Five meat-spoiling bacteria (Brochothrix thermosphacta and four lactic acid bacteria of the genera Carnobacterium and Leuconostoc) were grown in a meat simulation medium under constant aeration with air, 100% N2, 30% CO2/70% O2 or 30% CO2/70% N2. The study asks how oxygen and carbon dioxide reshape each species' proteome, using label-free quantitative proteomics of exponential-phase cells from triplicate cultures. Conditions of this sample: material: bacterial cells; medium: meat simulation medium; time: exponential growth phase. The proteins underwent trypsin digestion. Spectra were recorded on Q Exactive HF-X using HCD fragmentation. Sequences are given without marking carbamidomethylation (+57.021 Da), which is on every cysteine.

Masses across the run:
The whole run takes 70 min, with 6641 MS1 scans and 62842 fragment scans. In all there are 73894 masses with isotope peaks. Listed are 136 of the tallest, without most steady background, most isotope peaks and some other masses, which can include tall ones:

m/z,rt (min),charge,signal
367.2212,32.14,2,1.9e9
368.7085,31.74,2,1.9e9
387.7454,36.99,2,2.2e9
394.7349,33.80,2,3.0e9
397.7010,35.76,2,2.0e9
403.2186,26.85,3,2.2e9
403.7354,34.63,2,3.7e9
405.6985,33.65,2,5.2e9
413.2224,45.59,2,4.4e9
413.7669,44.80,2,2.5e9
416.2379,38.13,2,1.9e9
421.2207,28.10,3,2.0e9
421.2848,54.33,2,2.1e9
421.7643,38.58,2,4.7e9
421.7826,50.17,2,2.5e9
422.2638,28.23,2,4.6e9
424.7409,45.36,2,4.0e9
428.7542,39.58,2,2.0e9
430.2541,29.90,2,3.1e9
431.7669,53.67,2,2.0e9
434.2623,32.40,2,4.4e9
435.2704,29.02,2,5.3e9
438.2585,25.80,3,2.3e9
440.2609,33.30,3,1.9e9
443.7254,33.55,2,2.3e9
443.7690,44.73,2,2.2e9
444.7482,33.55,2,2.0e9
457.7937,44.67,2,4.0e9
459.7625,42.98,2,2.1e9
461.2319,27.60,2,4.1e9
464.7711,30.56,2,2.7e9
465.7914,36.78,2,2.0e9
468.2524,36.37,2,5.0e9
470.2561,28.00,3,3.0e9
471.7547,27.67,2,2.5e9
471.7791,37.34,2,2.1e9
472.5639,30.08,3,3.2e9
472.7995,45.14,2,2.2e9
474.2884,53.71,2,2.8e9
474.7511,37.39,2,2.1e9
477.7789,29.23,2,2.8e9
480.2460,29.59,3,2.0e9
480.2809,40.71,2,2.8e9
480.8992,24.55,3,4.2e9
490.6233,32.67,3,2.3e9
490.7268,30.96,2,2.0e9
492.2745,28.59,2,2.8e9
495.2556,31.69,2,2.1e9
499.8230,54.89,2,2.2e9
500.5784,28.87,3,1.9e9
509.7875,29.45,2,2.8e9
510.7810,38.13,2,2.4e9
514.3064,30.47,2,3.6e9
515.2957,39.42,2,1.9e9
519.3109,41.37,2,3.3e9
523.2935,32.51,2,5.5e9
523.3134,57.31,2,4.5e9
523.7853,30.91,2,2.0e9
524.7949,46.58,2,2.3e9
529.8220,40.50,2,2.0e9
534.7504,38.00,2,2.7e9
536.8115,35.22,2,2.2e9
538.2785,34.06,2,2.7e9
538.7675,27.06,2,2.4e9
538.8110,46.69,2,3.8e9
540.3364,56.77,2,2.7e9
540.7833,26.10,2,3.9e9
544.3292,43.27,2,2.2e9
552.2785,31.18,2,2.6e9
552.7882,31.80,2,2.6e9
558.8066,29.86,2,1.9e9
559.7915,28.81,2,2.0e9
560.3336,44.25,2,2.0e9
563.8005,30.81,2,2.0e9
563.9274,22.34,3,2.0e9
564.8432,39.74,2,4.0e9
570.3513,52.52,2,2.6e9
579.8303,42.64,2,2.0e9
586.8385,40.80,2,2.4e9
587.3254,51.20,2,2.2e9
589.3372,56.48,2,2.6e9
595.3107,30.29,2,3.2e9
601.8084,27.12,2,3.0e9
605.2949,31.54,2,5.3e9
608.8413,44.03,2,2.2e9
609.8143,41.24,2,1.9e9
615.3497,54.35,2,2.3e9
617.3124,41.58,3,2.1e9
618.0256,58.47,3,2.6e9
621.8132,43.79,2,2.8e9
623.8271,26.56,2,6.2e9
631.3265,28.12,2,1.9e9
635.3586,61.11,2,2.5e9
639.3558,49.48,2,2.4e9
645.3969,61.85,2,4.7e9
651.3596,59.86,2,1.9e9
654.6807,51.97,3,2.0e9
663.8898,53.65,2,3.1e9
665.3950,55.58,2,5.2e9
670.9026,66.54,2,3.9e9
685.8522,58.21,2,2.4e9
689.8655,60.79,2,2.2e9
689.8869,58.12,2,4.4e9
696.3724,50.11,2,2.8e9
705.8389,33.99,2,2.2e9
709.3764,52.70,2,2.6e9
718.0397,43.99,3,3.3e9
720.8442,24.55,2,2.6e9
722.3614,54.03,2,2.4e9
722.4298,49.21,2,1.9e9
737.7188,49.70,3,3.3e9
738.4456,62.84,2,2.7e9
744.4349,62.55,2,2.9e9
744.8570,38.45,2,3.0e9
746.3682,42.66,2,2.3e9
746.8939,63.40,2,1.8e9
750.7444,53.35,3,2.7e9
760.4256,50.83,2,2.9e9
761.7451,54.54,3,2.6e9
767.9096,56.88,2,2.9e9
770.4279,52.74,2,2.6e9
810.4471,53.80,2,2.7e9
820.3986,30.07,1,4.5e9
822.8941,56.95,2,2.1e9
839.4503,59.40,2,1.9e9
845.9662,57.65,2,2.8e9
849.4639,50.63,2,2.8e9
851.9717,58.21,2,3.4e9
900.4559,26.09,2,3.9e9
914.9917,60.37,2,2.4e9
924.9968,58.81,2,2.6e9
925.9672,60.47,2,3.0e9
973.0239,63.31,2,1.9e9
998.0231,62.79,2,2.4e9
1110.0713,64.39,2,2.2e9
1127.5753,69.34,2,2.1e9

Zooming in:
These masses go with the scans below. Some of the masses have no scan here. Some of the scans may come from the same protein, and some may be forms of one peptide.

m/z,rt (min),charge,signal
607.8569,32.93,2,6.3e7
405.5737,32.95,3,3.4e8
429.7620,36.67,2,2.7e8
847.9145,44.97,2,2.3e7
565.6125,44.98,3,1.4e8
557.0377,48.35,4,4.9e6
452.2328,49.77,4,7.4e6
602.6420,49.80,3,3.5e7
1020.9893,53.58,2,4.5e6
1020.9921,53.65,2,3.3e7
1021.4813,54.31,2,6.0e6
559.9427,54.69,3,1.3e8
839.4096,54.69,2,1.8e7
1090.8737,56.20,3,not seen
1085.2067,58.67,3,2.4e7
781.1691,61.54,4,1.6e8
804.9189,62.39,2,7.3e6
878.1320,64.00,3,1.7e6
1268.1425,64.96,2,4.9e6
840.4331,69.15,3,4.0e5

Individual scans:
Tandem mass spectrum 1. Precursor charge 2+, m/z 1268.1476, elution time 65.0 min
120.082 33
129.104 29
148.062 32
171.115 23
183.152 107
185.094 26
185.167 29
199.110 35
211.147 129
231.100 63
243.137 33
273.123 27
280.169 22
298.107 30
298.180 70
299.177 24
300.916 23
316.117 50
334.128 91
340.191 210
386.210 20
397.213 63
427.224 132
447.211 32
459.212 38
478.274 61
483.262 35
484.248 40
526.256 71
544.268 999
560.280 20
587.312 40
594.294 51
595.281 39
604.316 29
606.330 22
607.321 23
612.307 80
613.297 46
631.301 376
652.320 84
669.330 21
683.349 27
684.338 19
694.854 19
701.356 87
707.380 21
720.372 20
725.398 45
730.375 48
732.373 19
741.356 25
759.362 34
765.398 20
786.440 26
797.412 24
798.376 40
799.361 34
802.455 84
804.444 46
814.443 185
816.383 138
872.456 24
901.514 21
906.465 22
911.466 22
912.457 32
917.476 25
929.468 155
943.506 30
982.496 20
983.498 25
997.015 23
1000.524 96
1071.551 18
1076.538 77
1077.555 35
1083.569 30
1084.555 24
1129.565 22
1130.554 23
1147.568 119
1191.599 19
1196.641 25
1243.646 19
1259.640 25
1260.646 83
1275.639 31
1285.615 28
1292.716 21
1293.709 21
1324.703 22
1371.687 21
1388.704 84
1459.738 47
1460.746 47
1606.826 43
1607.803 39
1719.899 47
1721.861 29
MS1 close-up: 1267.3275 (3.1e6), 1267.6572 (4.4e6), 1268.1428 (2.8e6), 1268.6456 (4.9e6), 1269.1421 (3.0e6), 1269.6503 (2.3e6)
ID: TEIDKNIWM[Oxidation]LQAFLGQSPLEGE (confident)
From: Dps family protein (RAK27_03000, A0AAW9K5L5)
Explained peaks: y5 = 544.268, y6 = 631.301, internal PLE = 340.191, b7 = 814.443, y9 = 929.468, y8 = 816.383, internal SPLE = 427.224, internal PL = 211.147, y11 = 1147.568, internal PL-CO = 183.152, b8 = 1000.524, y3 = 334.128, b6 = 701.356, b11 = 1388.704, b10 = 1260.646, y10 = 1076.538, y5-H2O = 526.256, internal SPL = 298.180, internal PLEG = 397.213, b2 = 231.100, y3-H2O = 316.117, b12++ = 730.375, b12 isotope = 1460.746, b14 = 1719.899, b12 = 1459.738, b13 = 1606.826, y8-H2O = 798.376, b5 = 587.312, b4 = 459.212, y7 = 759.362, y8-NH3 = 799.361, internal EI = 243.137, immonium F = 120.082, y1 = 148.062, y4 = 447.211, y12 = 1275.639, internal GQS = 273.123, b6-H2O = 683.349, internal SP = 185.094, a7 = 786.440, b10-CH4SO = 1196.641, b8-NH3 = 983.498, y7-H2O = 741.356, b7-NH3 = 797.412, internal LGQ = 299.177, internal LG = 171.115, y11-NH3 = 1130.554, y9-H2O = 911.466, y11-H2O = 1129.565, b11-CH4SO = 1324.703, internal SPL-H2O = 280.169, b11-NH3 = 1371.687, internal LGQS = 386.210, b11++ = 694.854

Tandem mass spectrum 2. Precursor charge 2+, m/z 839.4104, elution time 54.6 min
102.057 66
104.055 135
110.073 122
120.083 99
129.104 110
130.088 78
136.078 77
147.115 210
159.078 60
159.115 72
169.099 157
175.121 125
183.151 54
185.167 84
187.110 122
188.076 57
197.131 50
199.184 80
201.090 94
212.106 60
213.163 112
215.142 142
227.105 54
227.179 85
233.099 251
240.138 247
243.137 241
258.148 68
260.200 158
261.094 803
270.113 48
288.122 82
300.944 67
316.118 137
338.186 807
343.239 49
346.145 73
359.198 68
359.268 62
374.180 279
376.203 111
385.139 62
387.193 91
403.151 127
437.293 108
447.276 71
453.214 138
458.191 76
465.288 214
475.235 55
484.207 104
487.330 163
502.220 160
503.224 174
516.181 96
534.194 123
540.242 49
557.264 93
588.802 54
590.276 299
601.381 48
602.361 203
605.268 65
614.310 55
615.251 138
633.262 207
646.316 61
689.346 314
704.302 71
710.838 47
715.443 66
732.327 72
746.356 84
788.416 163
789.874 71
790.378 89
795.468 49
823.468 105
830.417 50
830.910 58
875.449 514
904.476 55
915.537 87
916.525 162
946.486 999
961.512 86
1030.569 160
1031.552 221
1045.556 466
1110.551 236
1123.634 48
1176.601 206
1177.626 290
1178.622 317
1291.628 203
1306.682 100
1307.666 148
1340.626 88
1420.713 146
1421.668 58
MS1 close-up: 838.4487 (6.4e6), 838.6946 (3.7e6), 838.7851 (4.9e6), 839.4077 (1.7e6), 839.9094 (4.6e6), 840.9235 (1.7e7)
ID: VSAEDMVASVVHDYR (confident)
From: Dps family protein (RAK27_03000, A0AAW9K5L5)
Explained peaks: y8 = 946.486, y2 = 338.186, y7 = 875.449, y9 = 1045.556, y5 = 689.346, y4 = 590.276, b3-H2O = 240.138, b6 = 633.262, y10 = 1176.601, y11 = 1291.628, y6 = 788.416, b5 = 502.220, b2-H2O = 169.099, y3 = 453.214, b6-H2O = 615.251, internal AED = 316.118, immonium M = 104.055, internal SAED = 403.151, y1 = 175.121, b2 = 187.110, immonium H = 110.073, b5-H2O = 484.207, internal AE = 201.090, b4 = 387.193, y14++ isotope = 790.378, b13 = 1340.626, y13++ = 746.356, internal SAE = 288.122, immonium Y = 136.078, internal DMV = 346.145, b7 = 732.327, a2 = 159.115, y14++ = 789.874, b3 = 258.148, a4 = 359.198, immonium E = 102.057, a6 = 605.268, y11++ = 646.316, internal SA = 159.078, y10++ = 588.802, internal SAE-H2O = 270.113, y12++ = 710.838

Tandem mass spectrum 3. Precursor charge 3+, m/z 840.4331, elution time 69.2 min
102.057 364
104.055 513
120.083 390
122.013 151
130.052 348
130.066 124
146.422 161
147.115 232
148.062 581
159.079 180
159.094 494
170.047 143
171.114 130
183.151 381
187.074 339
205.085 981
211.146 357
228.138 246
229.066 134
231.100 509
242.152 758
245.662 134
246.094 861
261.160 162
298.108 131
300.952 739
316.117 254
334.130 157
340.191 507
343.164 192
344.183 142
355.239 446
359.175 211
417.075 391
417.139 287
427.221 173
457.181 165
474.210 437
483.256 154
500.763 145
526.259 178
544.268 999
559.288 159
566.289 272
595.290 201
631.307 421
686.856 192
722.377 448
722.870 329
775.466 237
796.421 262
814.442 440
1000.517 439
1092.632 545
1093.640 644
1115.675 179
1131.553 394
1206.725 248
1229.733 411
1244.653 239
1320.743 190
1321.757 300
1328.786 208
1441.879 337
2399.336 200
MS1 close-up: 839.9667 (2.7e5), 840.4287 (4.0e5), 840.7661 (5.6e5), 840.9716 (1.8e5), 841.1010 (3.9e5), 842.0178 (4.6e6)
Relative to scan 1, the neutral mass is about 16.00 Da lighter. Recurring here: that scan's b2, b7, b8, y1, y3, y5 and y6. Moved by the same mass, divided by the ion's charge: that scan's b10 to 1244.653, b11++ to 686.856, b12++ to 722.377.
ID: TEIDKNIWMLQAFLGQSPLEGE (confident)
From: Dps family protein (RAK27_03000, A0AAW9K5L5)
Explained peaks: y5 = 544.268, y2 = 205.085, internal LQ = 242.152, y1 = 148.062, immonium M = 104.055, b2 = 231.100, internal PLE = 340.191, immonium W = 159.094, b12++ = 722.377, b7 = 814.442, b8 = 1000.517, y6 = 631.307, b9 = 1131.553, immonium F = 120.083, internal PL-CO = 183.151, immonium E = 102.057, internal PL = 211.146, y1-H2O = 130.052, y2-H2O = 187.074, b9++ = 566.289, b7-H2O = 796.421, y3-H2O = 316.117, internal NI = 228.138, b10 = 1244.653, b11++ = 686.856, y5-H2O = 526.259, internal SPLE = 427.221, internal FL = 261.160, y3 = 334.130, b8++ = 500.763, b3 = 344.183, internal LG = 171.114

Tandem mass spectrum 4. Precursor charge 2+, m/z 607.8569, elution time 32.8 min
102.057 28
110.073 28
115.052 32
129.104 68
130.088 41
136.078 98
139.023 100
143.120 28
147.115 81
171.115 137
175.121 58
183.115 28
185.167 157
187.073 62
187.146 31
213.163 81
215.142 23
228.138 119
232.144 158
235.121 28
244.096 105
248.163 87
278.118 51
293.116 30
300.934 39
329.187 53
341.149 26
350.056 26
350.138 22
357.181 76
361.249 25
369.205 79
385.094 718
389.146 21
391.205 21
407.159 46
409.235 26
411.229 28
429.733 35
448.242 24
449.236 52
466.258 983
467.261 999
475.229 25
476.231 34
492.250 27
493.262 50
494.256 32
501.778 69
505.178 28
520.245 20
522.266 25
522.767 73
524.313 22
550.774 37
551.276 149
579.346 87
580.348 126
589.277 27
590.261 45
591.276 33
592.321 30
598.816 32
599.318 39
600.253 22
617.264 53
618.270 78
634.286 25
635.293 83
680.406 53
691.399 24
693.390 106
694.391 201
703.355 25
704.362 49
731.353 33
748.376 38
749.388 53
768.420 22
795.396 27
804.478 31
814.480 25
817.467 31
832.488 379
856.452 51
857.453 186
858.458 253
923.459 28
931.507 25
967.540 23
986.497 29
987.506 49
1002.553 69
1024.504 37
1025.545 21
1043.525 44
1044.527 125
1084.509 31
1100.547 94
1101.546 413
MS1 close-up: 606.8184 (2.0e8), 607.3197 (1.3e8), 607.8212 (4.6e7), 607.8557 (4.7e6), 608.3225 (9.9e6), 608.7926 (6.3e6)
ID: LVANHGVLYTK (confident)
From: Dps family protein (RAK27_03000, A0AAW9K5L5)
Explained peaks: y8++ = 466.258, a2 = 185.167, immonium Y = 136.078, y2 = 248.163, b2 = 213.163, y1 = 147.115, y9 = 1002.553, y9++ = 501.778, y1-H2O = 129.104, y6 = 680.406, y9-NH3++ = 493.262, y1-NH3 = 130.088, b8 = 804.478, y7 = 817.467, b6 = 592.321, immonium H = 110.073, y3 = 411.229, y7++ = 409.235, y8 = 931.507, b7 = 691.399, b9 = 967.540, y4 = 524.313
Probable co-eluting peptide: IGGEYNIPHGR (2+), giving b2 = 171.115, y1 = 175.121, b3 = 228.138, y2 = 232.144, b4 = 357.181, y3 = 369.205, b5 = 520.245, y5 = 579.346, b6 = 634.286, y6 = 693.390, y7 = 856.452

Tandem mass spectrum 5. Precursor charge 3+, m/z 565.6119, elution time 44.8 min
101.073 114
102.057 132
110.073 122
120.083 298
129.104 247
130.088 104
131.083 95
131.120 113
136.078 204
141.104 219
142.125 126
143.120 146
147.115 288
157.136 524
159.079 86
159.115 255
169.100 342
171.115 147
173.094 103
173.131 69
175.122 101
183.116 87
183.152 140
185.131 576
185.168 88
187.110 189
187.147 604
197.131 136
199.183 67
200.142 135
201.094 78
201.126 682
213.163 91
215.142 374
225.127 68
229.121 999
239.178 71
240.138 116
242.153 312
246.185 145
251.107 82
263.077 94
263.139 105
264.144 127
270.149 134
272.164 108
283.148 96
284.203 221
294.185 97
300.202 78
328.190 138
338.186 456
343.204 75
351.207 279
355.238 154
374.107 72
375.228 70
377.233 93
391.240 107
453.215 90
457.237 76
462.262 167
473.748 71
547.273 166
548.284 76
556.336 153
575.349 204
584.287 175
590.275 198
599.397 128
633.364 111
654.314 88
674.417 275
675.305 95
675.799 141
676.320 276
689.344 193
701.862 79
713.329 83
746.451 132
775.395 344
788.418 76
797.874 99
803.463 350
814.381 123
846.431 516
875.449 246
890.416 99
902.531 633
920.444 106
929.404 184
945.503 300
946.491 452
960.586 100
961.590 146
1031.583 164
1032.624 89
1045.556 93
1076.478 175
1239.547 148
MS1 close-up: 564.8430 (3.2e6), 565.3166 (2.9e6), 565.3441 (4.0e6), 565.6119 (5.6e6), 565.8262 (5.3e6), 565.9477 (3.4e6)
ID: VSAEDM[Oxidation]VASVVHDYR as its M+1 isotope (confident)
From: Dps family protein (RAK27_03000, A0AAW9K5L5)
Explained peaks: y2 = 338.186, y8 = 946.491, b2-H2O = 169.100, a2 = 159.115, y7 = 875.449, immonium Y = 136.078, y4 = 590.275, y5 = 689.344, b2 = 187.110, immonium E = 102.057, immonium H = 110.073, b3-H2O = 240.138, y1 = 175.122, y14++ = 797.874, y9 = 1045.556, y3 = 453.215, y11++ = 654.314, y6 = 788.418, y8++ = 473.748

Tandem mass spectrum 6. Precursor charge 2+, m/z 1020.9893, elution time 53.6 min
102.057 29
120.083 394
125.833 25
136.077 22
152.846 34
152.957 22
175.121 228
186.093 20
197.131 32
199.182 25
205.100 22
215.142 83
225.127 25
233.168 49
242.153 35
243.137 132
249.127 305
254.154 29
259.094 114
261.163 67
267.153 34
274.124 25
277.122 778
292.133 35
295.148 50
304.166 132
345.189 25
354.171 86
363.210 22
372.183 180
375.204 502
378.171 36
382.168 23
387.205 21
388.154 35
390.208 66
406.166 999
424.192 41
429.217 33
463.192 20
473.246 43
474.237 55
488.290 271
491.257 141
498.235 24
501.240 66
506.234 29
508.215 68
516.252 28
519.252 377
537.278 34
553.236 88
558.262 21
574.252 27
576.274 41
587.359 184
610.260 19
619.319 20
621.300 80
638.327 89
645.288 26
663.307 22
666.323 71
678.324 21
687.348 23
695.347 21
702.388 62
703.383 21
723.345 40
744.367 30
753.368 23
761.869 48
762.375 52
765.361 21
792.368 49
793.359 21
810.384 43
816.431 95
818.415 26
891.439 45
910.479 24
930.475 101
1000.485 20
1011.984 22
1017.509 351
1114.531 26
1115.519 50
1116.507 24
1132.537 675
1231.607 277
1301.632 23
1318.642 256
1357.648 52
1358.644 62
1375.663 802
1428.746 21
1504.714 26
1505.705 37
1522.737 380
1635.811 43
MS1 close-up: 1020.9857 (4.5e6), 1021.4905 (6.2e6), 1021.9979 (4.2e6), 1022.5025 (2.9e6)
ID: FEELFGSVDSNNDVIAER (confident)
From: Dps family protein (RAK27_03000, A0AAW9K5L5)
Explained peaks: b3 = 406.166, y13 = 1375.663, b2 = 277.122, y10 = 1132.537, y3 = 375.204, immonium F = 120.083, y14 = 1522.737, b4 = 519.252, y9 = 1017.509, a2 = 249.127, y11 = 1231.607, y4 = 488.290, y12 = 1318.642, y1 = 175.121, y5 = 587.359, internal EEL = 372.183, a4 = 491.257, y2 = 304.166, internal EL = 243.137, internal EE = 259.094, y8 = 930.475, y7 = 816.431, a5 = 638.327, internal EEL-H2O = 354.171, internal EL-CO = 215.142, b5 = 666.323, internal LF = 261.163, b4-H2O = 501.240, internal ELF = 390.208, y13-NH3 = 1358.644, y6 = 702.388, y14++ isotope = 762.375, y13-H2O = 1357.648, y10-NH3 = 1115.519, internal LF-CO = 233.168, b7-H2O = 792.368, y14++ = 761.869, b8-H2O = 891.439, b7 = 810.384, y15 = 1635.811, b6 = 723.345, y14-NH3 = 1505.705, a3 = 378.171, internal FGS = 292.133, b3-H2O = 388.154, immonium E = 102.057, y15++ = 818.415, y14-H2O = 1504.714, y10-H2O = 1114.531, internal FGS-H2O = 274.124, internal EL-H2O = 225.127, internal FG = 205.100, parent-H2O++ = 1011.984, y10-NH3++ = 558.262, a6 = 695.347, y9-NH3 = 1000.485

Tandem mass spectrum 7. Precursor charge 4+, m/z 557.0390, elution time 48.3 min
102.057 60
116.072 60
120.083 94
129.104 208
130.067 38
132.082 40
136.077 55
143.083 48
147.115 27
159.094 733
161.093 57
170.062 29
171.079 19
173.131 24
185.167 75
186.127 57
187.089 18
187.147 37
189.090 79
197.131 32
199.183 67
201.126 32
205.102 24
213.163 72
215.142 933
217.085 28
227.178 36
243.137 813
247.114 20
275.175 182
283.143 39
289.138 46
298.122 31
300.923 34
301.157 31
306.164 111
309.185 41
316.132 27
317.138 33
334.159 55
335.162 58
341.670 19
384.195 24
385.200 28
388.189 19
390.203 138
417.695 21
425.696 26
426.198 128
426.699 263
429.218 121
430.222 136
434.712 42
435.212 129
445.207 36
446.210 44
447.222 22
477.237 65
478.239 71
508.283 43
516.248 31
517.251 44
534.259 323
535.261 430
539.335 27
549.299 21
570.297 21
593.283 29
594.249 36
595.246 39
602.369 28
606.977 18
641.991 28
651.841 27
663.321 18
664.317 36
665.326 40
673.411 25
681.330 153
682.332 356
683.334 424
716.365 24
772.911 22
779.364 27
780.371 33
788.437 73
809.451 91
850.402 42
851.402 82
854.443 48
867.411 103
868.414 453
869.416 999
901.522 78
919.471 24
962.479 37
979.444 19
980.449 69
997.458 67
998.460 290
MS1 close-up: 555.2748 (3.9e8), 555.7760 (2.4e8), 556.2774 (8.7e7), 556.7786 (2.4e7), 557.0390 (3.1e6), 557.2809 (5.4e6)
ID: STLSEYLEHASIEEKPYTK (likely)
From: Dps family protein (RAK27_03000, A0AAW9K5L5), if the peptide is right
Explained peaks: y1-H2O = 129.104, b2 = 189.090, y2-NH3++ = 116.072, immonium E = 102.057, a2 = 161.093, immonium Y = 136.077, y14++ = 854.443, y4 = 508.283, y16++ = 962.479, y16+++ = 641.991, y11++ = 651.841, y1 = 147.115, y12++ = 716.365, y13++ = 772.911, b2-H2O = 171.079

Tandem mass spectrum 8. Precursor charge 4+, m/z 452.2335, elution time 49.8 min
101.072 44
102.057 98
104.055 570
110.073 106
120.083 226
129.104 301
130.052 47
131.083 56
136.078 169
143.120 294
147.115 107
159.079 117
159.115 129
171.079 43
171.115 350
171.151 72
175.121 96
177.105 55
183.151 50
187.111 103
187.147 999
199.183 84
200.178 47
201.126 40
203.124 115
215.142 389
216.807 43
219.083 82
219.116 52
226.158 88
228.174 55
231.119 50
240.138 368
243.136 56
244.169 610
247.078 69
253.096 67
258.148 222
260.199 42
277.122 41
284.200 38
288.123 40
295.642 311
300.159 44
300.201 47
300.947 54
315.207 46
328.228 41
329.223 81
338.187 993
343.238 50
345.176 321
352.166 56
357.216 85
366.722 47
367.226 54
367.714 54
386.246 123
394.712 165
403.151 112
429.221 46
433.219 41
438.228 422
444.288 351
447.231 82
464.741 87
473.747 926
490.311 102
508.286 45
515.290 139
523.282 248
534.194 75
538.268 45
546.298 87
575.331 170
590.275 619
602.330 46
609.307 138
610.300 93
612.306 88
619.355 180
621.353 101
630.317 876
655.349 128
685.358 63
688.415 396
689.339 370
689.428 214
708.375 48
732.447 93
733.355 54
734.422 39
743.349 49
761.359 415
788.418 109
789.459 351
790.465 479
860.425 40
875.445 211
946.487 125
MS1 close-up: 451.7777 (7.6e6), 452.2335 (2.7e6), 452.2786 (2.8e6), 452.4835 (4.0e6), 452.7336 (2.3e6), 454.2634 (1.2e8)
Relative to scan 2, this peptide measures about 128.10 Da heavier. Recurring here: that scan's y1, y2, y4, y5, y6, y7 and y8. Moved by the same mass: that scan's b2 to 315.207 (b3 here), b3 to 386.246 (b4 here), b4 to 515.290 (b5 here), b5 to 630.317 (b6 here), b6 to 761.359 (b7 here).
ID: KVSAEDMVASVVHDYR (confident)
From: Dps family protein (RAK27_03000, A0AAW9K5L5)
Explained peaks: y2 = 338.187, y8++ = 473.747, b6 = 630.317, y4 = 590.275, immonium M = 104.055, y7++ = 438.228, b7 = 761.359, y5 = 689.339, internal VA = 171.115, y5++ = 345.176, y4++ = 295.642, internal VA-CO = 143.120, y9++ = 523.282, b5++ = 258.148, y7 = 875.445, immonium Y = 136.078, y6++ = 394.712, b5 = 515.290, internal VS-CO = 159.115, y8 = 946.487, b4 = 386.246, internal SA = 159.079, internal MV-CO = 203.124, internal SAED = 403.151, y6 = 788.418, immonium H = 110.073, internal VS = 187.111, immonium E = 102.057, y1 = 175.121, b6-H2O = 612.306, y8-H2O++ = 464.741, internal VASV = 357.216, internal DM-CO = 219.083, internal DM = 247.078, internal HD = 253.096, internal VHD = 352.166, internal SA-CO = 131.083, b2 = 228.174, internal MV = 231.119, b7-H2O = 743.349, a2 = 200.178, y7-H2O++ = 429.221, b3 = 315.207, b8 = 860.425, internal SAE = 288.123

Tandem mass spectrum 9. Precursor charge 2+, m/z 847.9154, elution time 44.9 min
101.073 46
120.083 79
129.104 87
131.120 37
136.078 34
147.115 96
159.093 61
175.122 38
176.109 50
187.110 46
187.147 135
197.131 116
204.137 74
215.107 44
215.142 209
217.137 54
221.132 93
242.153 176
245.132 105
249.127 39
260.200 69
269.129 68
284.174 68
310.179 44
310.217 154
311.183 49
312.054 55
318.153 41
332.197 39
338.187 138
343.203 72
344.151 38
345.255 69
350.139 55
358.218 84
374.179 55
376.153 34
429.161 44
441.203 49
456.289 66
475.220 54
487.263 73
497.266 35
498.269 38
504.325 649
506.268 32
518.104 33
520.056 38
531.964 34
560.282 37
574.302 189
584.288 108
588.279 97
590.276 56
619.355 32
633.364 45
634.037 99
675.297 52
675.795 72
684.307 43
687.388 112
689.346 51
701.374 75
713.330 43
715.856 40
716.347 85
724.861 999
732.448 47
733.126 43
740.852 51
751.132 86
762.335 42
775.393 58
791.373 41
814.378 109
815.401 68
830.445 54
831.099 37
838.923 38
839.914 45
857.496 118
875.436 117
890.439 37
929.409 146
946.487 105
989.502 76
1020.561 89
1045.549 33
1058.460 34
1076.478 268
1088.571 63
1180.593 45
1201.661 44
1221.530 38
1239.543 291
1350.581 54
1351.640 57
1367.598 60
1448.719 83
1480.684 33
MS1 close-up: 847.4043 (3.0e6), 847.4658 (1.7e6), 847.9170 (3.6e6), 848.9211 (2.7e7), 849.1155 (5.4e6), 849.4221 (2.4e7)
ID: VSAEDM[Oxidation]VASVVHDYR as its M+1 isotope (likely)
From: Dps family protein (RAK27_03000, A0AAW9K5L5), if the peptide is right
Explained peaks: y2 = 338.187, y8 = 946.487, y4 = 590.276, y5 = 689.346, b2 = 187.110, y1 = 175.122, immonium Y = 136.078, y9 = 1045.549

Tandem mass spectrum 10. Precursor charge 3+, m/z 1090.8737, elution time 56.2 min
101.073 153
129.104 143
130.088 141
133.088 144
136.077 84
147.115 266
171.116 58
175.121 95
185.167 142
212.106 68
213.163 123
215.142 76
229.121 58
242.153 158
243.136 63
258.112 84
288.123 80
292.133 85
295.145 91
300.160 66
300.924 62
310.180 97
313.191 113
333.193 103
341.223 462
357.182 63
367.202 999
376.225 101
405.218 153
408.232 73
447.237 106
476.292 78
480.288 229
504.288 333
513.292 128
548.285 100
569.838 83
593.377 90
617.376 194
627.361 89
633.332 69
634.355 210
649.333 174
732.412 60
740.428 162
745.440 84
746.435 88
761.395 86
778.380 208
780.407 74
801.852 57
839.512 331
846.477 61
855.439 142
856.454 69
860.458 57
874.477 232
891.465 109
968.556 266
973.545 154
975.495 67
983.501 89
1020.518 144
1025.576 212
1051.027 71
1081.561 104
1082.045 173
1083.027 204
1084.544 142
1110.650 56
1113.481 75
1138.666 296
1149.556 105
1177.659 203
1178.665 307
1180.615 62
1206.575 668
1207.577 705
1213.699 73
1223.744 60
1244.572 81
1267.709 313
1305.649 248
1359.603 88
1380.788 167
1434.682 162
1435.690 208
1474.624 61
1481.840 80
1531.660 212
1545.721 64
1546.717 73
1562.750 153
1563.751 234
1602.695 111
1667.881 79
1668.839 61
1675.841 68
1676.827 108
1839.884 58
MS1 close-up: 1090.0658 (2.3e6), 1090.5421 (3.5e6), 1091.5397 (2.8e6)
ID: ILRDELVEGIELTGEAGDDCTQDM[Oxidation]LIGYK as its M+1 isotope (confident)
From: Dps family protein (RAK27_03000, A0AAW9K5L5)
Explained peaks: y3 = 367.202, b9-H2O++ = 504.288, b7 = 839.512, b11 = 1267.709, b10 = 1138.666, y1 = 147.115, b8 = 968.556, y4 = 480.288, b9 = 1025.576, y13 = 1531.660, b11++ = 634.355, b12 = 1380.788, immonium Q = 101.073, y1-H2O = 129.104, y9 = 1084.544, y7 = 855.439, y1-NH3 = 130.088, b9++ = 513.292, y14 = 1602.695, y2 = 310.180, y5 = 593.377, y8 = 983.501, b5 = 627.361, y11 = 1359.603, immonium Y = 136.077, internal GEA = 258.112, b10++ = 569.838, y10 = 1244.572, internal TGE = 288.123, b13 = 1481.840, internal EGI = 300.160, y12 = 1474.624, b13-H2O++ = 732.412, y14++ = 801.852

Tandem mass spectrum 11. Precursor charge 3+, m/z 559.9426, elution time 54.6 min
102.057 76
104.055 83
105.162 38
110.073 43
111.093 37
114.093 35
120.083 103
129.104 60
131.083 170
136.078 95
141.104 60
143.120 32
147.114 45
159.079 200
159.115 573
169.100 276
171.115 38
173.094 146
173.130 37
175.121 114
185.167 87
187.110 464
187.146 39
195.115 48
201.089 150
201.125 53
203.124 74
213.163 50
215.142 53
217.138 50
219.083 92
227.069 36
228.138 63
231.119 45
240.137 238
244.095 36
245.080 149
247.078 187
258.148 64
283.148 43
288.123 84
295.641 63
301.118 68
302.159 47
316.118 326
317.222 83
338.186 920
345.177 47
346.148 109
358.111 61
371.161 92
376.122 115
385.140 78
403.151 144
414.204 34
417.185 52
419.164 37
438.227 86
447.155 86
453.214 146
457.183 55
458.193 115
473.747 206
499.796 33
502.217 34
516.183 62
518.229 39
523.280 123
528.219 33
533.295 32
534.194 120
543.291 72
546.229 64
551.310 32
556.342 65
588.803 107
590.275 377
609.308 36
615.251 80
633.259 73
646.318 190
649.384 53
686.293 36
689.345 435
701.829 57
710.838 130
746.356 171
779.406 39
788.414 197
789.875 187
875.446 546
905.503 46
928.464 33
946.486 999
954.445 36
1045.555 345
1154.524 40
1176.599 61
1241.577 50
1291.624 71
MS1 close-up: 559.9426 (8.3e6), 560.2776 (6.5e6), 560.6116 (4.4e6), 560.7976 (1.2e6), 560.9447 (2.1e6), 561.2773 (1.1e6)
Same neutral mass as scan 2, at another charge and at about the same time. Shared peaks include scan 2's y9, y10, y10++, y11, y11++, y12++, y13++ and y14++.
ID: VSAEDMVASVVHDYR (confident)
From: Dps family protein (RAK27_03000, A0AAW9K5L5)
Explained peaks: y8 = 946.486, y2 = 338.186, a2 = 159.115, y7 = 875.446, b2 = 187.110, y5 = 689.345, y4 = 590.275, y9 = 1045.555, internal AED = 316.118, b2-H2O = 169.100, b3-H2O = 240.137, y8++ = 473.747, internal SA = 159.079, y6 = 788.414, y11++ = 646.318, internal DM = 247.078, y14++ = 789.875, y13++ = 746.356, internal SA-CO = 131.083, internal AE = 201.089, internal ED = 245.080, internal AE-CO = 173.094, y3 = 453.214, internal SAED = 403.151, y12++ = 710.838, y9++ = 523.280, internal EDM = 376.122, y1 = 175.121, internal DMV = 346.148, y10++ = 588.803, immonium Y = 136.078, internal DM-CO = 219.083, y7++ = 438.227, internal SAE = 288.123, immonium M = 104.055, b6-H2O = 615.251, immonium E = 102.057, internal MV-CO = 203.124, b6 = 633.259, y11 = 1291.624, b3 = 258.148, y4++ = 295.641, internal EDM-H2O = 358.111, y10 = 1176.599, y12-H2O++ = 701.829, internal DMVA = 417.185, y5++ = 345.177, internal MVA = 302.159, internal MV = 231.119, immonium H = 110.073, internal VA = 171.115, internal ED-H2O = 227.069, b5 = 502.217, internal VA-CO = 143.120

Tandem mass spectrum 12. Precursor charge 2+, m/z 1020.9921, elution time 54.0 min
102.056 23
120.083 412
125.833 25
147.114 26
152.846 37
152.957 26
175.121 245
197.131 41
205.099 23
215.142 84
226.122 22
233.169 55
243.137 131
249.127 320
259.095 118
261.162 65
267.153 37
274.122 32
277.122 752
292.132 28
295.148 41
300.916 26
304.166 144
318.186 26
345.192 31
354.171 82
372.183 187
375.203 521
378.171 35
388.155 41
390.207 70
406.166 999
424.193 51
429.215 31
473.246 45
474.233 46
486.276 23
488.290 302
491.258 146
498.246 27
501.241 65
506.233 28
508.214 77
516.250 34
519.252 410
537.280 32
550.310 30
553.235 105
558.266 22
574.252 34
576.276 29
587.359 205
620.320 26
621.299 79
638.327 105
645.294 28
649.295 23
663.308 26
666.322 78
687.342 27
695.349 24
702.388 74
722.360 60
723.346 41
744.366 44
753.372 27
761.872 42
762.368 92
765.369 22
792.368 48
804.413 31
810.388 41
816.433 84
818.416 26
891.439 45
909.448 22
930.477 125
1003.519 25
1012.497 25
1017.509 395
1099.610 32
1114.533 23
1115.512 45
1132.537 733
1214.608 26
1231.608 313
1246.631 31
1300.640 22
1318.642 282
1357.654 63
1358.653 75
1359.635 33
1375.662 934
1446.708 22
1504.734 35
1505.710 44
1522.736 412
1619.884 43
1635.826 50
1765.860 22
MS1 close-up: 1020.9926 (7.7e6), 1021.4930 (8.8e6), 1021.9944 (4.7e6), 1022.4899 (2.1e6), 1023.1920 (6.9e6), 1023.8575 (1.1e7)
Same precursor as scan 6 and at about the same time. The peaks in common include that scan's y10, y11, y12, y13, y14, y14++, y15 and y15++.
ID: FEELFGSVDSNNDVIAER (confident)
From: Dps family protein (RAK27_03000, A0AAW9K5L5)
Explained peaks: b3 = 406.166, y13 = 1375.662, b2 = 277.122, y10 = 1132.537, y3 = 375.203, y14 = 1522.736, immonium F = 120.083, b4 = 519.252, y9 = 1017.509, a2 = 249.127, y11 = 1231.608, y4 = 488.290, y12 = 1318.642, y1 = 175.121, y5 = 587.359, internal EEL = 372.183, a4 = 491.258, y2 = 304.166, internal EL = 243.137, y8 = 930.477, internal EE = 259.095, a5 = 638.327, internal EL-CO = 215.142, y7 = 816.433, internal EEL-H2O = 354.171, b5 = 666.322, y13-H2O isotope = 1358.653, y6 = 702.388, internal ELF = 390.207, internal LF = 261.162, b4-H2O = 501.241, y13-H2O = 1357.654, internal LF-CO = 233.169, y15 = 1635.826, b7-H2O = 792.368, y10-NH3 = 1115.512, b8-H2O = 891.439, y14-NH3 = 1505.710, y14++ = 761.872, b6 = 723.346, b3-H2O = 388.155, a3 = 378.171, y14-H2O = 1504.734, internal FGS-H2O = 274.122, internal FGS = 292.132, y15++ = 818.416, internal LFG = 318.186, a6 = 695.349, internal FG = 205.099, immonium E = 102.056, y10-H2O = 1114.533, y12-H2O = 1300.640, b8 = 909.448

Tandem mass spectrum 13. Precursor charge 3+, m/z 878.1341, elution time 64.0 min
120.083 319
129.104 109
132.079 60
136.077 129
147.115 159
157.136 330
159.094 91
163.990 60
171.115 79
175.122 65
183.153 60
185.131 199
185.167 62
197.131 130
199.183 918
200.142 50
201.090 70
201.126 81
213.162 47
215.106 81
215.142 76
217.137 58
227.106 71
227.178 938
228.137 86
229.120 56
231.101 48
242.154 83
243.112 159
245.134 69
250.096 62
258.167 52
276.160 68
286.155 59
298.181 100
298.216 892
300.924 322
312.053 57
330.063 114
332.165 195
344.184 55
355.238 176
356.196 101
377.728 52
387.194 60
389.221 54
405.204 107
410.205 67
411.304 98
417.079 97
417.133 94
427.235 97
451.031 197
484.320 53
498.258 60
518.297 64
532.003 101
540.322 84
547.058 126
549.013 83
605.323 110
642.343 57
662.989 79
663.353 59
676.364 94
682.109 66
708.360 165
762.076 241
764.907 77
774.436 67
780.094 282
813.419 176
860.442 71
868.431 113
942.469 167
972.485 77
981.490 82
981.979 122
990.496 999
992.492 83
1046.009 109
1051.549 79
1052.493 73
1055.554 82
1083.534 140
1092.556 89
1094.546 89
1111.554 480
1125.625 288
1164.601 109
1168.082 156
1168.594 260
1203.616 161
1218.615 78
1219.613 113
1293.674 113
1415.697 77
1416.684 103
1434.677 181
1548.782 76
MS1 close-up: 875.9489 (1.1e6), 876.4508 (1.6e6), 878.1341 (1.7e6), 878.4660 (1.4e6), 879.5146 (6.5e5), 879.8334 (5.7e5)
ID: LIAIGGQPFSTLSEYLEHASIEEK (confident)
From: Dps family protein (RAK27_03000, A0AAW9K5L5)
Explained peaks: y17++ = 990.496, b2 = 227.178, a2 = 199.183, b3 = 298.216, y20++ = 1111.554, internal IA-CO = 157.136, immonium F = 120.083, internal IA = 185.131, internal PFS = 332.165, y12 = 1434.677, y7 = 813.419, internal IAIG = 355.238, y8 = 942.469, y22++ = 1203.616, y1 = 147.115, internal GGQ = 243.112, y21++ = 1168.082, internal TL-H2O = 197.131, immonium Y = 136.077, y17-NH3++ = 981.979, y15++ = 868.431, y10 isotope = 1219.613, y5 = 605.323, y1-H2O = 129.104, y18-NH3++ = 1046.009, y3 = 405.204, y12-H2O = 1416.684, internal IGGQ = 356.196, b4 = 411.304, y6 = 676.364, internal IGG = 228.137, internal AIG = 242.154, y17-H2O++ = 981.490, y9 = 1055.554, internal LS = 201.126, internal IG = 171.115, y10 = 1218.615, internal TL = 215.142, y2 = 276.160, y4 = 518.297, y3-H2O = 387.194

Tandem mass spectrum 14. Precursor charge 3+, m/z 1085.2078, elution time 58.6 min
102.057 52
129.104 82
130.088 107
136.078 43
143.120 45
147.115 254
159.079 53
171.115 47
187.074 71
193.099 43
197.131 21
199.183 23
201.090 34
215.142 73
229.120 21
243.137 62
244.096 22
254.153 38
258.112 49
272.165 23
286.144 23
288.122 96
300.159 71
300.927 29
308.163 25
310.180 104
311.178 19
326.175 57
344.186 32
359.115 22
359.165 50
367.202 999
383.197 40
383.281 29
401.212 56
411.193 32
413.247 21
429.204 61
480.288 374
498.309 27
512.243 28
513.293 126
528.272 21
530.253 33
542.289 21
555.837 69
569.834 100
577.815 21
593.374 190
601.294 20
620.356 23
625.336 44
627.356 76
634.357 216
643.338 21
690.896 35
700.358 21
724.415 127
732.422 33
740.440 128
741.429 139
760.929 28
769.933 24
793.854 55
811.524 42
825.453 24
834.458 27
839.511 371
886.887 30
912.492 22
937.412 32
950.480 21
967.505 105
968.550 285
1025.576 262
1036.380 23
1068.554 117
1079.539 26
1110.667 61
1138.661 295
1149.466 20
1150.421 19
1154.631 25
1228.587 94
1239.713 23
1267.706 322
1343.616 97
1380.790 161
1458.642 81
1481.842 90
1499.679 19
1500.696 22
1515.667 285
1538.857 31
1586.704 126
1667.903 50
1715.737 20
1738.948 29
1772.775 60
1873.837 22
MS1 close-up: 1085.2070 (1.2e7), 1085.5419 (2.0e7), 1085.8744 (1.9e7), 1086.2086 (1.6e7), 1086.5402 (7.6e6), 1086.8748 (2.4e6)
ID: ILRDELVEGIELTGEAGDDCTQDMLIGYK (confident)
From: Dps family protein (RAK27_03000, A0AAW9K5L5)
Explained peaks: y3 = 367.202, y4 = 480.288, b7 = 839.511, b11 = 1267.706, b10 = 1138.661, y13 = 1515.667, b8 = 968.550, b9 = 1025.576, y1 = 147.115, b11++ = 634.357, y5 = 593.374, b12 = 1380.790, b13++ = 741.429, b6 = 740.440, y6 = 724.415, b9++ = 513.293, y14 = 1586.704, y9 = 1068.554, y1-NH3 = 130.088, y8 = 967.505, y2 = 310.180, b10++ = 569.834, y11 = 1343.616, internal TGE = 288.122, y10 = 1228.587, b13 = 1481.842, y1-H2O = 129.104, y12 = 1458.642, b5 = 627.356, internal LT = 215.142, internal EGI = 300.159, internal EG = 187.074, internal EL = 243.137, internal EGIE = 429.204, a10 = 1110.667, y16 = 1772.775, internal ELT-H2O = 326.175, y14++ = 793.854, internal TG = 159.079, immonium E = 102.057, b15 = 1667.903, internal GEA = 258.112, internal GI = 171.115, internal GI-CO = 143.120, immonium Y = 136.078, internal LTG-H2O = 254.153, b12++ = 690.896, internal EA = 201.090, b13-H2O++ = 732.422, y17++ = 937.412, internal ELT = 344.186, b14 = 1538.857, y16++ = 886.887, b3 = 383.281, b16 = 1738.948, b14-H2O++ = 760.929, b4 = 498.309, b15++ = 834.458, parent-NH3+++ = 1079.539, b15-H2O++ = 825.453, b14++ = 769.933, a2 = 199.183, a11 = 1239.713, internal LTG = 272.165, internal VEG = 286.144, internal QD = 244.096, internal LT-H2O = 197.131, internal VE = 229.120, internal GIEL = 413.247, y8-NH3 = 950.480, y15 = 1715.737

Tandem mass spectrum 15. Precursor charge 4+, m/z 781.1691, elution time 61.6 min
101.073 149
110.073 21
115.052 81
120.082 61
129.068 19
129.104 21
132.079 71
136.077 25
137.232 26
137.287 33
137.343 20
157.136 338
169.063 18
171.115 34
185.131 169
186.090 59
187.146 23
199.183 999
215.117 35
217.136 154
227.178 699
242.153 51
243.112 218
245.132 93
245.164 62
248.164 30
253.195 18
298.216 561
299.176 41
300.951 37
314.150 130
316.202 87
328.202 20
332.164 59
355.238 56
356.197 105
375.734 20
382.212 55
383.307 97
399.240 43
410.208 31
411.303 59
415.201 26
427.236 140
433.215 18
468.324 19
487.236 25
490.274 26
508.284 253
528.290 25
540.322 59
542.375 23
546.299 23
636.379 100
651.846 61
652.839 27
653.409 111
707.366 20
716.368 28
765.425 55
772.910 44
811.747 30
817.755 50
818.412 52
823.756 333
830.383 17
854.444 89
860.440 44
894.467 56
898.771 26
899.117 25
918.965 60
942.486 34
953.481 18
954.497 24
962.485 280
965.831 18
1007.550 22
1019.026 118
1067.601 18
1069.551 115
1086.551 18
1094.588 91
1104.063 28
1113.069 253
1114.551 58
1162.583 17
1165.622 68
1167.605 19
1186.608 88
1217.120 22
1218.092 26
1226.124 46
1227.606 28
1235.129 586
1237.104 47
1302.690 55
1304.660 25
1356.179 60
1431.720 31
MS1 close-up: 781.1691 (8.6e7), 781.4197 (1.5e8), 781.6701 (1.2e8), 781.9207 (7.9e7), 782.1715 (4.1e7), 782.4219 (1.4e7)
Relative to scan 13, this peptide measures about 489.27 Da heavier. The peaks in common include scan 13's b2, b3 and b4. Moved by the same mass: that scan's y1 to 636.379 (y5 here), y2 to 765.425 (y6 here), y3 to 894.467 (y7 here), y4 to 1007.550 (y8 here), y5 to 1094.588 (y9 here).
ID: LIAIGGQPFSTLSEYLEHASIEEKPYTK (confident)
From: Dps family protein (RAK27_03000, A0AAW9K5L5)
Explained peaks: a2 = 199.183, b2 = 227.178, y21++ = 1235.129, b3 = 298.216, internal IA-CO = 157.136, y21+++ = 823.756, y16++ = 962.485, y4 = 508.284, y19++ = 1113.069, internal GGQ = 243.112, internal IA = 185.131, internal PF-CO = 217.136, immonium Q = 101.073, y17++ = 1019.026, y18++ = 1069.551, b7 = 653.409, internal IGGQ = 356.197, y5 = 636.379, a4 = 383.307, internal PF = 245.132, y9 = 1094.588, y14++ = 854.444, y20++ = 1186.608, internal GG = 115.052, y10 = 1165.622, y11++ = 651.846, immonium F = 120.082, y15++ = 918.965, y24++ = 1356.179, b4 = 411.303, internal PFS = 332.164, internal GQ = 186.090, y7 = 894.467, internal IAIG = 355.238, y11 = 1302.690, y6 = 765.425, internal AIG = 242.153, y21-H2O++ = 1226.124, y13++ = 772.910, internal AIGG = 299.176, internal IG = 171.115, y12 = 1431.720, y2 = 248.164, y19-H2O++ = 1104.063, y12++ = 716.368, y4-H2O = 490.274, immonium Y = 136.077, internal PFSTL = 546.299, y8 = 1007.550, y1-H2O = 129.104, immonium H = 110.073, y12-H2O++ = 707.366, b5 = 468.324, y16-H2O++ = 953.481, y26+++ = 965.831, b11-H2O = 1067.601, internal PFST = 433.215

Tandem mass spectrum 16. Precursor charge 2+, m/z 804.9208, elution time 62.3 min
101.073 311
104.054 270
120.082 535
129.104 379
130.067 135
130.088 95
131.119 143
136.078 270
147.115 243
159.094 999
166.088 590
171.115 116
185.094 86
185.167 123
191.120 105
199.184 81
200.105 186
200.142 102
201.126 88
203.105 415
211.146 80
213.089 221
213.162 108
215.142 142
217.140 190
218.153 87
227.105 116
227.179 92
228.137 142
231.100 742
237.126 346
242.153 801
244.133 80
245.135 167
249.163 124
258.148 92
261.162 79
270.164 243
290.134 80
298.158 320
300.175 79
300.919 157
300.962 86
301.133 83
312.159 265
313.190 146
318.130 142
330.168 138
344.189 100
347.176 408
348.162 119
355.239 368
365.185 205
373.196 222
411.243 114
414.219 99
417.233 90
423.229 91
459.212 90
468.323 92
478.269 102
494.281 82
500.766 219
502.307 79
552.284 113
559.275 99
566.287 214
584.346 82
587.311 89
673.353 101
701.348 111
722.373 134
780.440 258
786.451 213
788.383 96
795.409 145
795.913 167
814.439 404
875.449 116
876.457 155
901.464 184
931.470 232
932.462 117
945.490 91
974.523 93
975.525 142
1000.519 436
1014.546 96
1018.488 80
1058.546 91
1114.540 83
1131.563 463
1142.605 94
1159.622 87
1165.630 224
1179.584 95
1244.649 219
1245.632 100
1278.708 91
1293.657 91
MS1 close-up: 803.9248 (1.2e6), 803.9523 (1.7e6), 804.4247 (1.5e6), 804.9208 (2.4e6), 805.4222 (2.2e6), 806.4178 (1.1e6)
Against scan 3, the neutral mass is about 910.45 Da lighter. The peaks in common include that scan's b3, b7, b8, b8++, b9, b9++, b10 and b12++.
ID: TEIDKNIWMLQAF (confident)
From: Dps family protein (RAK27_03000, A0AAW9K5L5)
Explained peaks: immonium W = 159.094, b2 = 231.100, y1 = 166.088, immonium F = 120.082, b9 = 1131.563, b8 = 1000.519, a2 = 203.105, y3-H2O = 347.176, b7 = 814.439, y2 = 237.126, immonium Q = 101.073, immonium M = 104.054, internal MLQ = 373.196, b2-H2O = 213.089, b8++ = 500.766, b10 = 1244.649, b9++ = 566.287, y3 = 365.185, parent-H2O++ = 795.913, internal LQA = 313.190, b12++ = 722.373, y3-NH3 = 348.162, b6 = 701.348, y4 = 478.269, b3 = 344.189, internal NIW = 414.219, internal WMLQ = 559.275, b4 = 459.212, b5 = 587.311, b9-NH3 = 1114.540

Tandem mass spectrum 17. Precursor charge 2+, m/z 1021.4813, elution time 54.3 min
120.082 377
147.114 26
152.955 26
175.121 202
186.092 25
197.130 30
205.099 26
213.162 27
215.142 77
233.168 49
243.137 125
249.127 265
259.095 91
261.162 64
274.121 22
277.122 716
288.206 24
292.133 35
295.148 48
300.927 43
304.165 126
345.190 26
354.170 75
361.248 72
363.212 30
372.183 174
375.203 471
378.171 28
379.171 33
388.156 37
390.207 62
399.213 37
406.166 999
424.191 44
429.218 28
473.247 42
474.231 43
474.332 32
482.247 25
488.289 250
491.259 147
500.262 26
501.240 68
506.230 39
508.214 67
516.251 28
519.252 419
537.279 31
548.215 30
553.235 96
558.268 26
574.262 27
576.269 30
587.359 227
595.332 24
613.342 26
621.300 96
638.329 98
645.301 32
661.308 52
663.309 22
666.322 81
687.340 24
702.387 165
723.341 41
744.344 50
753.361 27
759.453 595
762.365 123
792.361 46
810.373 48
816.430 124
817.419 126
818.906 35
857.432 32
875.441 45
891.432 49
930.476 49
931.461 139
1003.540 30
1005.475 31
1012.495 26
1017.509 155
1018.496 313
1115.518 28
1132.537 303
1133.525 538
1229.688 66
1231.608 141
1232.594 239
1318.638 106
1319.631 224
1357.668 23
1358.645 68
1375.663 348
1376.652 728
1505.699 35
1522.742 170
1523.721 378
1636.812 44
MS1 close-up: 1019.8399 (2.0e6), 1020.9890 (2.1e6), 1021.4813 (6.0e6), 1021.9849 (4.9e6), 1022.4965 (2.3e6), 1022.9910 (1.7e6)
Relative to scan 12, the neutral mass is about 0.98 Da heavier. Recurring here: scan 12's b5, b6, y1, y2, y3, y4, y5 and y6. Moved by the same mass: that scan's y7 to 817.419, y8 to 931.461, y9 to 1018.496, y10 to 1133.525, y11 to 1232.594.
ID: FEELFGSVDSNN[Deamidated]DVIAER (possible); FEELFGSVDSN[Deamidated]NDVIAER (possible)
From: Dps family protein (RAK27_03000, A0AAW9K5L5)
Explained peaks (best match): b3 = 406.166, y13 = 1376.652, b2 = 277.122, y10 = 1133.525, y3 = 375.203, b4 = 519.252, y14 = 1523.721, immonium F = 120.082, y9 = 1018.496, a2 = 249.127, y4 = 488.289, y11 = 1232.594, y5 = 587.359, y12 = 1319.631, y1 = 175.121, internal EEL = 372.183, y6 = 702.387, a4 = 491.259, y8 = 931.461, y2 = 304.165, y7 = 817.419, internal EL = 243.137, y14++ = 762.365, a5 = 638.329, internal EE = 259.095, b5 = 666.322, internal EL-CO = 215.142, internal EEL-H2O = 354.170, y13-H2O = 1358.645, b4-H2O = 501.240, internal LF = 261.162, internal ELF = 390.207, b8-H2O = 891.432, internal LF-CO = 233.168, b7 = 810.373, b7-H2O = 792.361, y15 = 1636.812, b6 = 723.341, b3-H2O = 388.156, internal FGS = 292.133, y14-H2O = 1505.699, y15++ = 818.906, y10-H2O = 1115.518, a3 = 378.171, internal VI = 213.162, y14-H2O++ = 753.361, internal FG = 205.099, internal FGS-H2O = 274.121

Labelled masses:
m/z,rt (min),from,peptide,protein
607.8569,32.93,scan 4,LVANHGVLYTK,Dps family protein (A0AAW9K5L5)
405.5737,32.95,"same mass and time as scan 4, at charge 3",LVANHGVLYTK,Dps family protein (A0AAW9K5L5)
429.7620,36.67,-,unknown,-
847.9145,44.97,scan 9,VSAEDM[Oxidation]VASVVHDYR as its M+1 isotope (uncertain),"Dps family protein (A0AAW9K5L5), if the peptide is right"
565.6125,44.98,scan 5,VSAEDM[Oxidation]VASVVHDYR as its M+1 isotope,Dps family protein (A0AAW9K5L5)
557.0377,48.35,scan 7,STLSEYLEHASIEEKPYTK (uncertain),"Dps family protein (A0AAW9K5L5), if the peptide is right"
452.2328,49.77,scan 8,KVSAEDMVASVVHDYR,Dps family protein (A0AAW9K5L5)
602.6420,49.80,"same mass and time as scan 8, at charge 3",KVSAEDMVASVVHDYR,Dps family protein (A0AAW9K5L5)
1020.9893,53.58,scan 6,FEELFGSVDSNNDVIAER,Dps family protein (A0AAW9K5L5)
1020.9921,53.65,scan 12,FEELFGSVDSNNDVIAER,Dps family protein (A0AAW9K5L5)
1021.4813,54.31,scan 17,FEELFGSVDSNN[Deamidated]DVIAER (site uncertain),Dps family protein (A0AAW9K5L5)
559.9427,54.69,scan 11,VSAEDMVASVVHDYR,Dps family protein (A0AAW9K5L5)
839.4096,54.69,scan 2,VSAEDMVASVVHDYR,Dps family protein (A0AAW9K5L5)
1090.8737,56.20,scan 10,ILRDELVEGIELTGEAGDDCTQDM[Oxidation]LIGYK as its M+1 isotope,Dps family protein (A0AAW9K5L5)
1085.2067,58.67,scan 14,ILRDELVEGIELTGEAGDDCTQDMLIGYK,Dps family protein (A0AAW9K5L5)
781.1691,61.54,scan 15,LIAIGGQPFSTLSEYLEHASIEEKPYTK,Dps family protein (A0AAW9K5L5)
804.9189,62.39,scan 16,TEIDKNIWMLQAF,Dps family protein (A0AAW9K5L5)
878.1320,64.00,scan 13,LIAIGGQPFSTLSEYLEHASIEEK,Dps family protein (A0AAW9K5L5)
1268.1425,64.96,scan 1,TEIDKNIWM[Oxidation]LQAFLGQSPLEGE,Dps family protein (A0AAW9K5L5)
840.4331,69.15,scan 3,TEIDKNIWMLQAFLGQSPLEGE,Dps family protein (A0AAW9K5L5)

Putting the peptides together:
- Scans 1, 2, 3, 4, 5, 6, 8, 10, 11, 12, 13, 14, 15, 16 and 17: 9 peptides of Dps family protein (RAK27_03000, A0AAW9K5L5). These scans cover residues 15-25 and 45-157 of its 157 residues. Scans 7 and 9 may belong here too.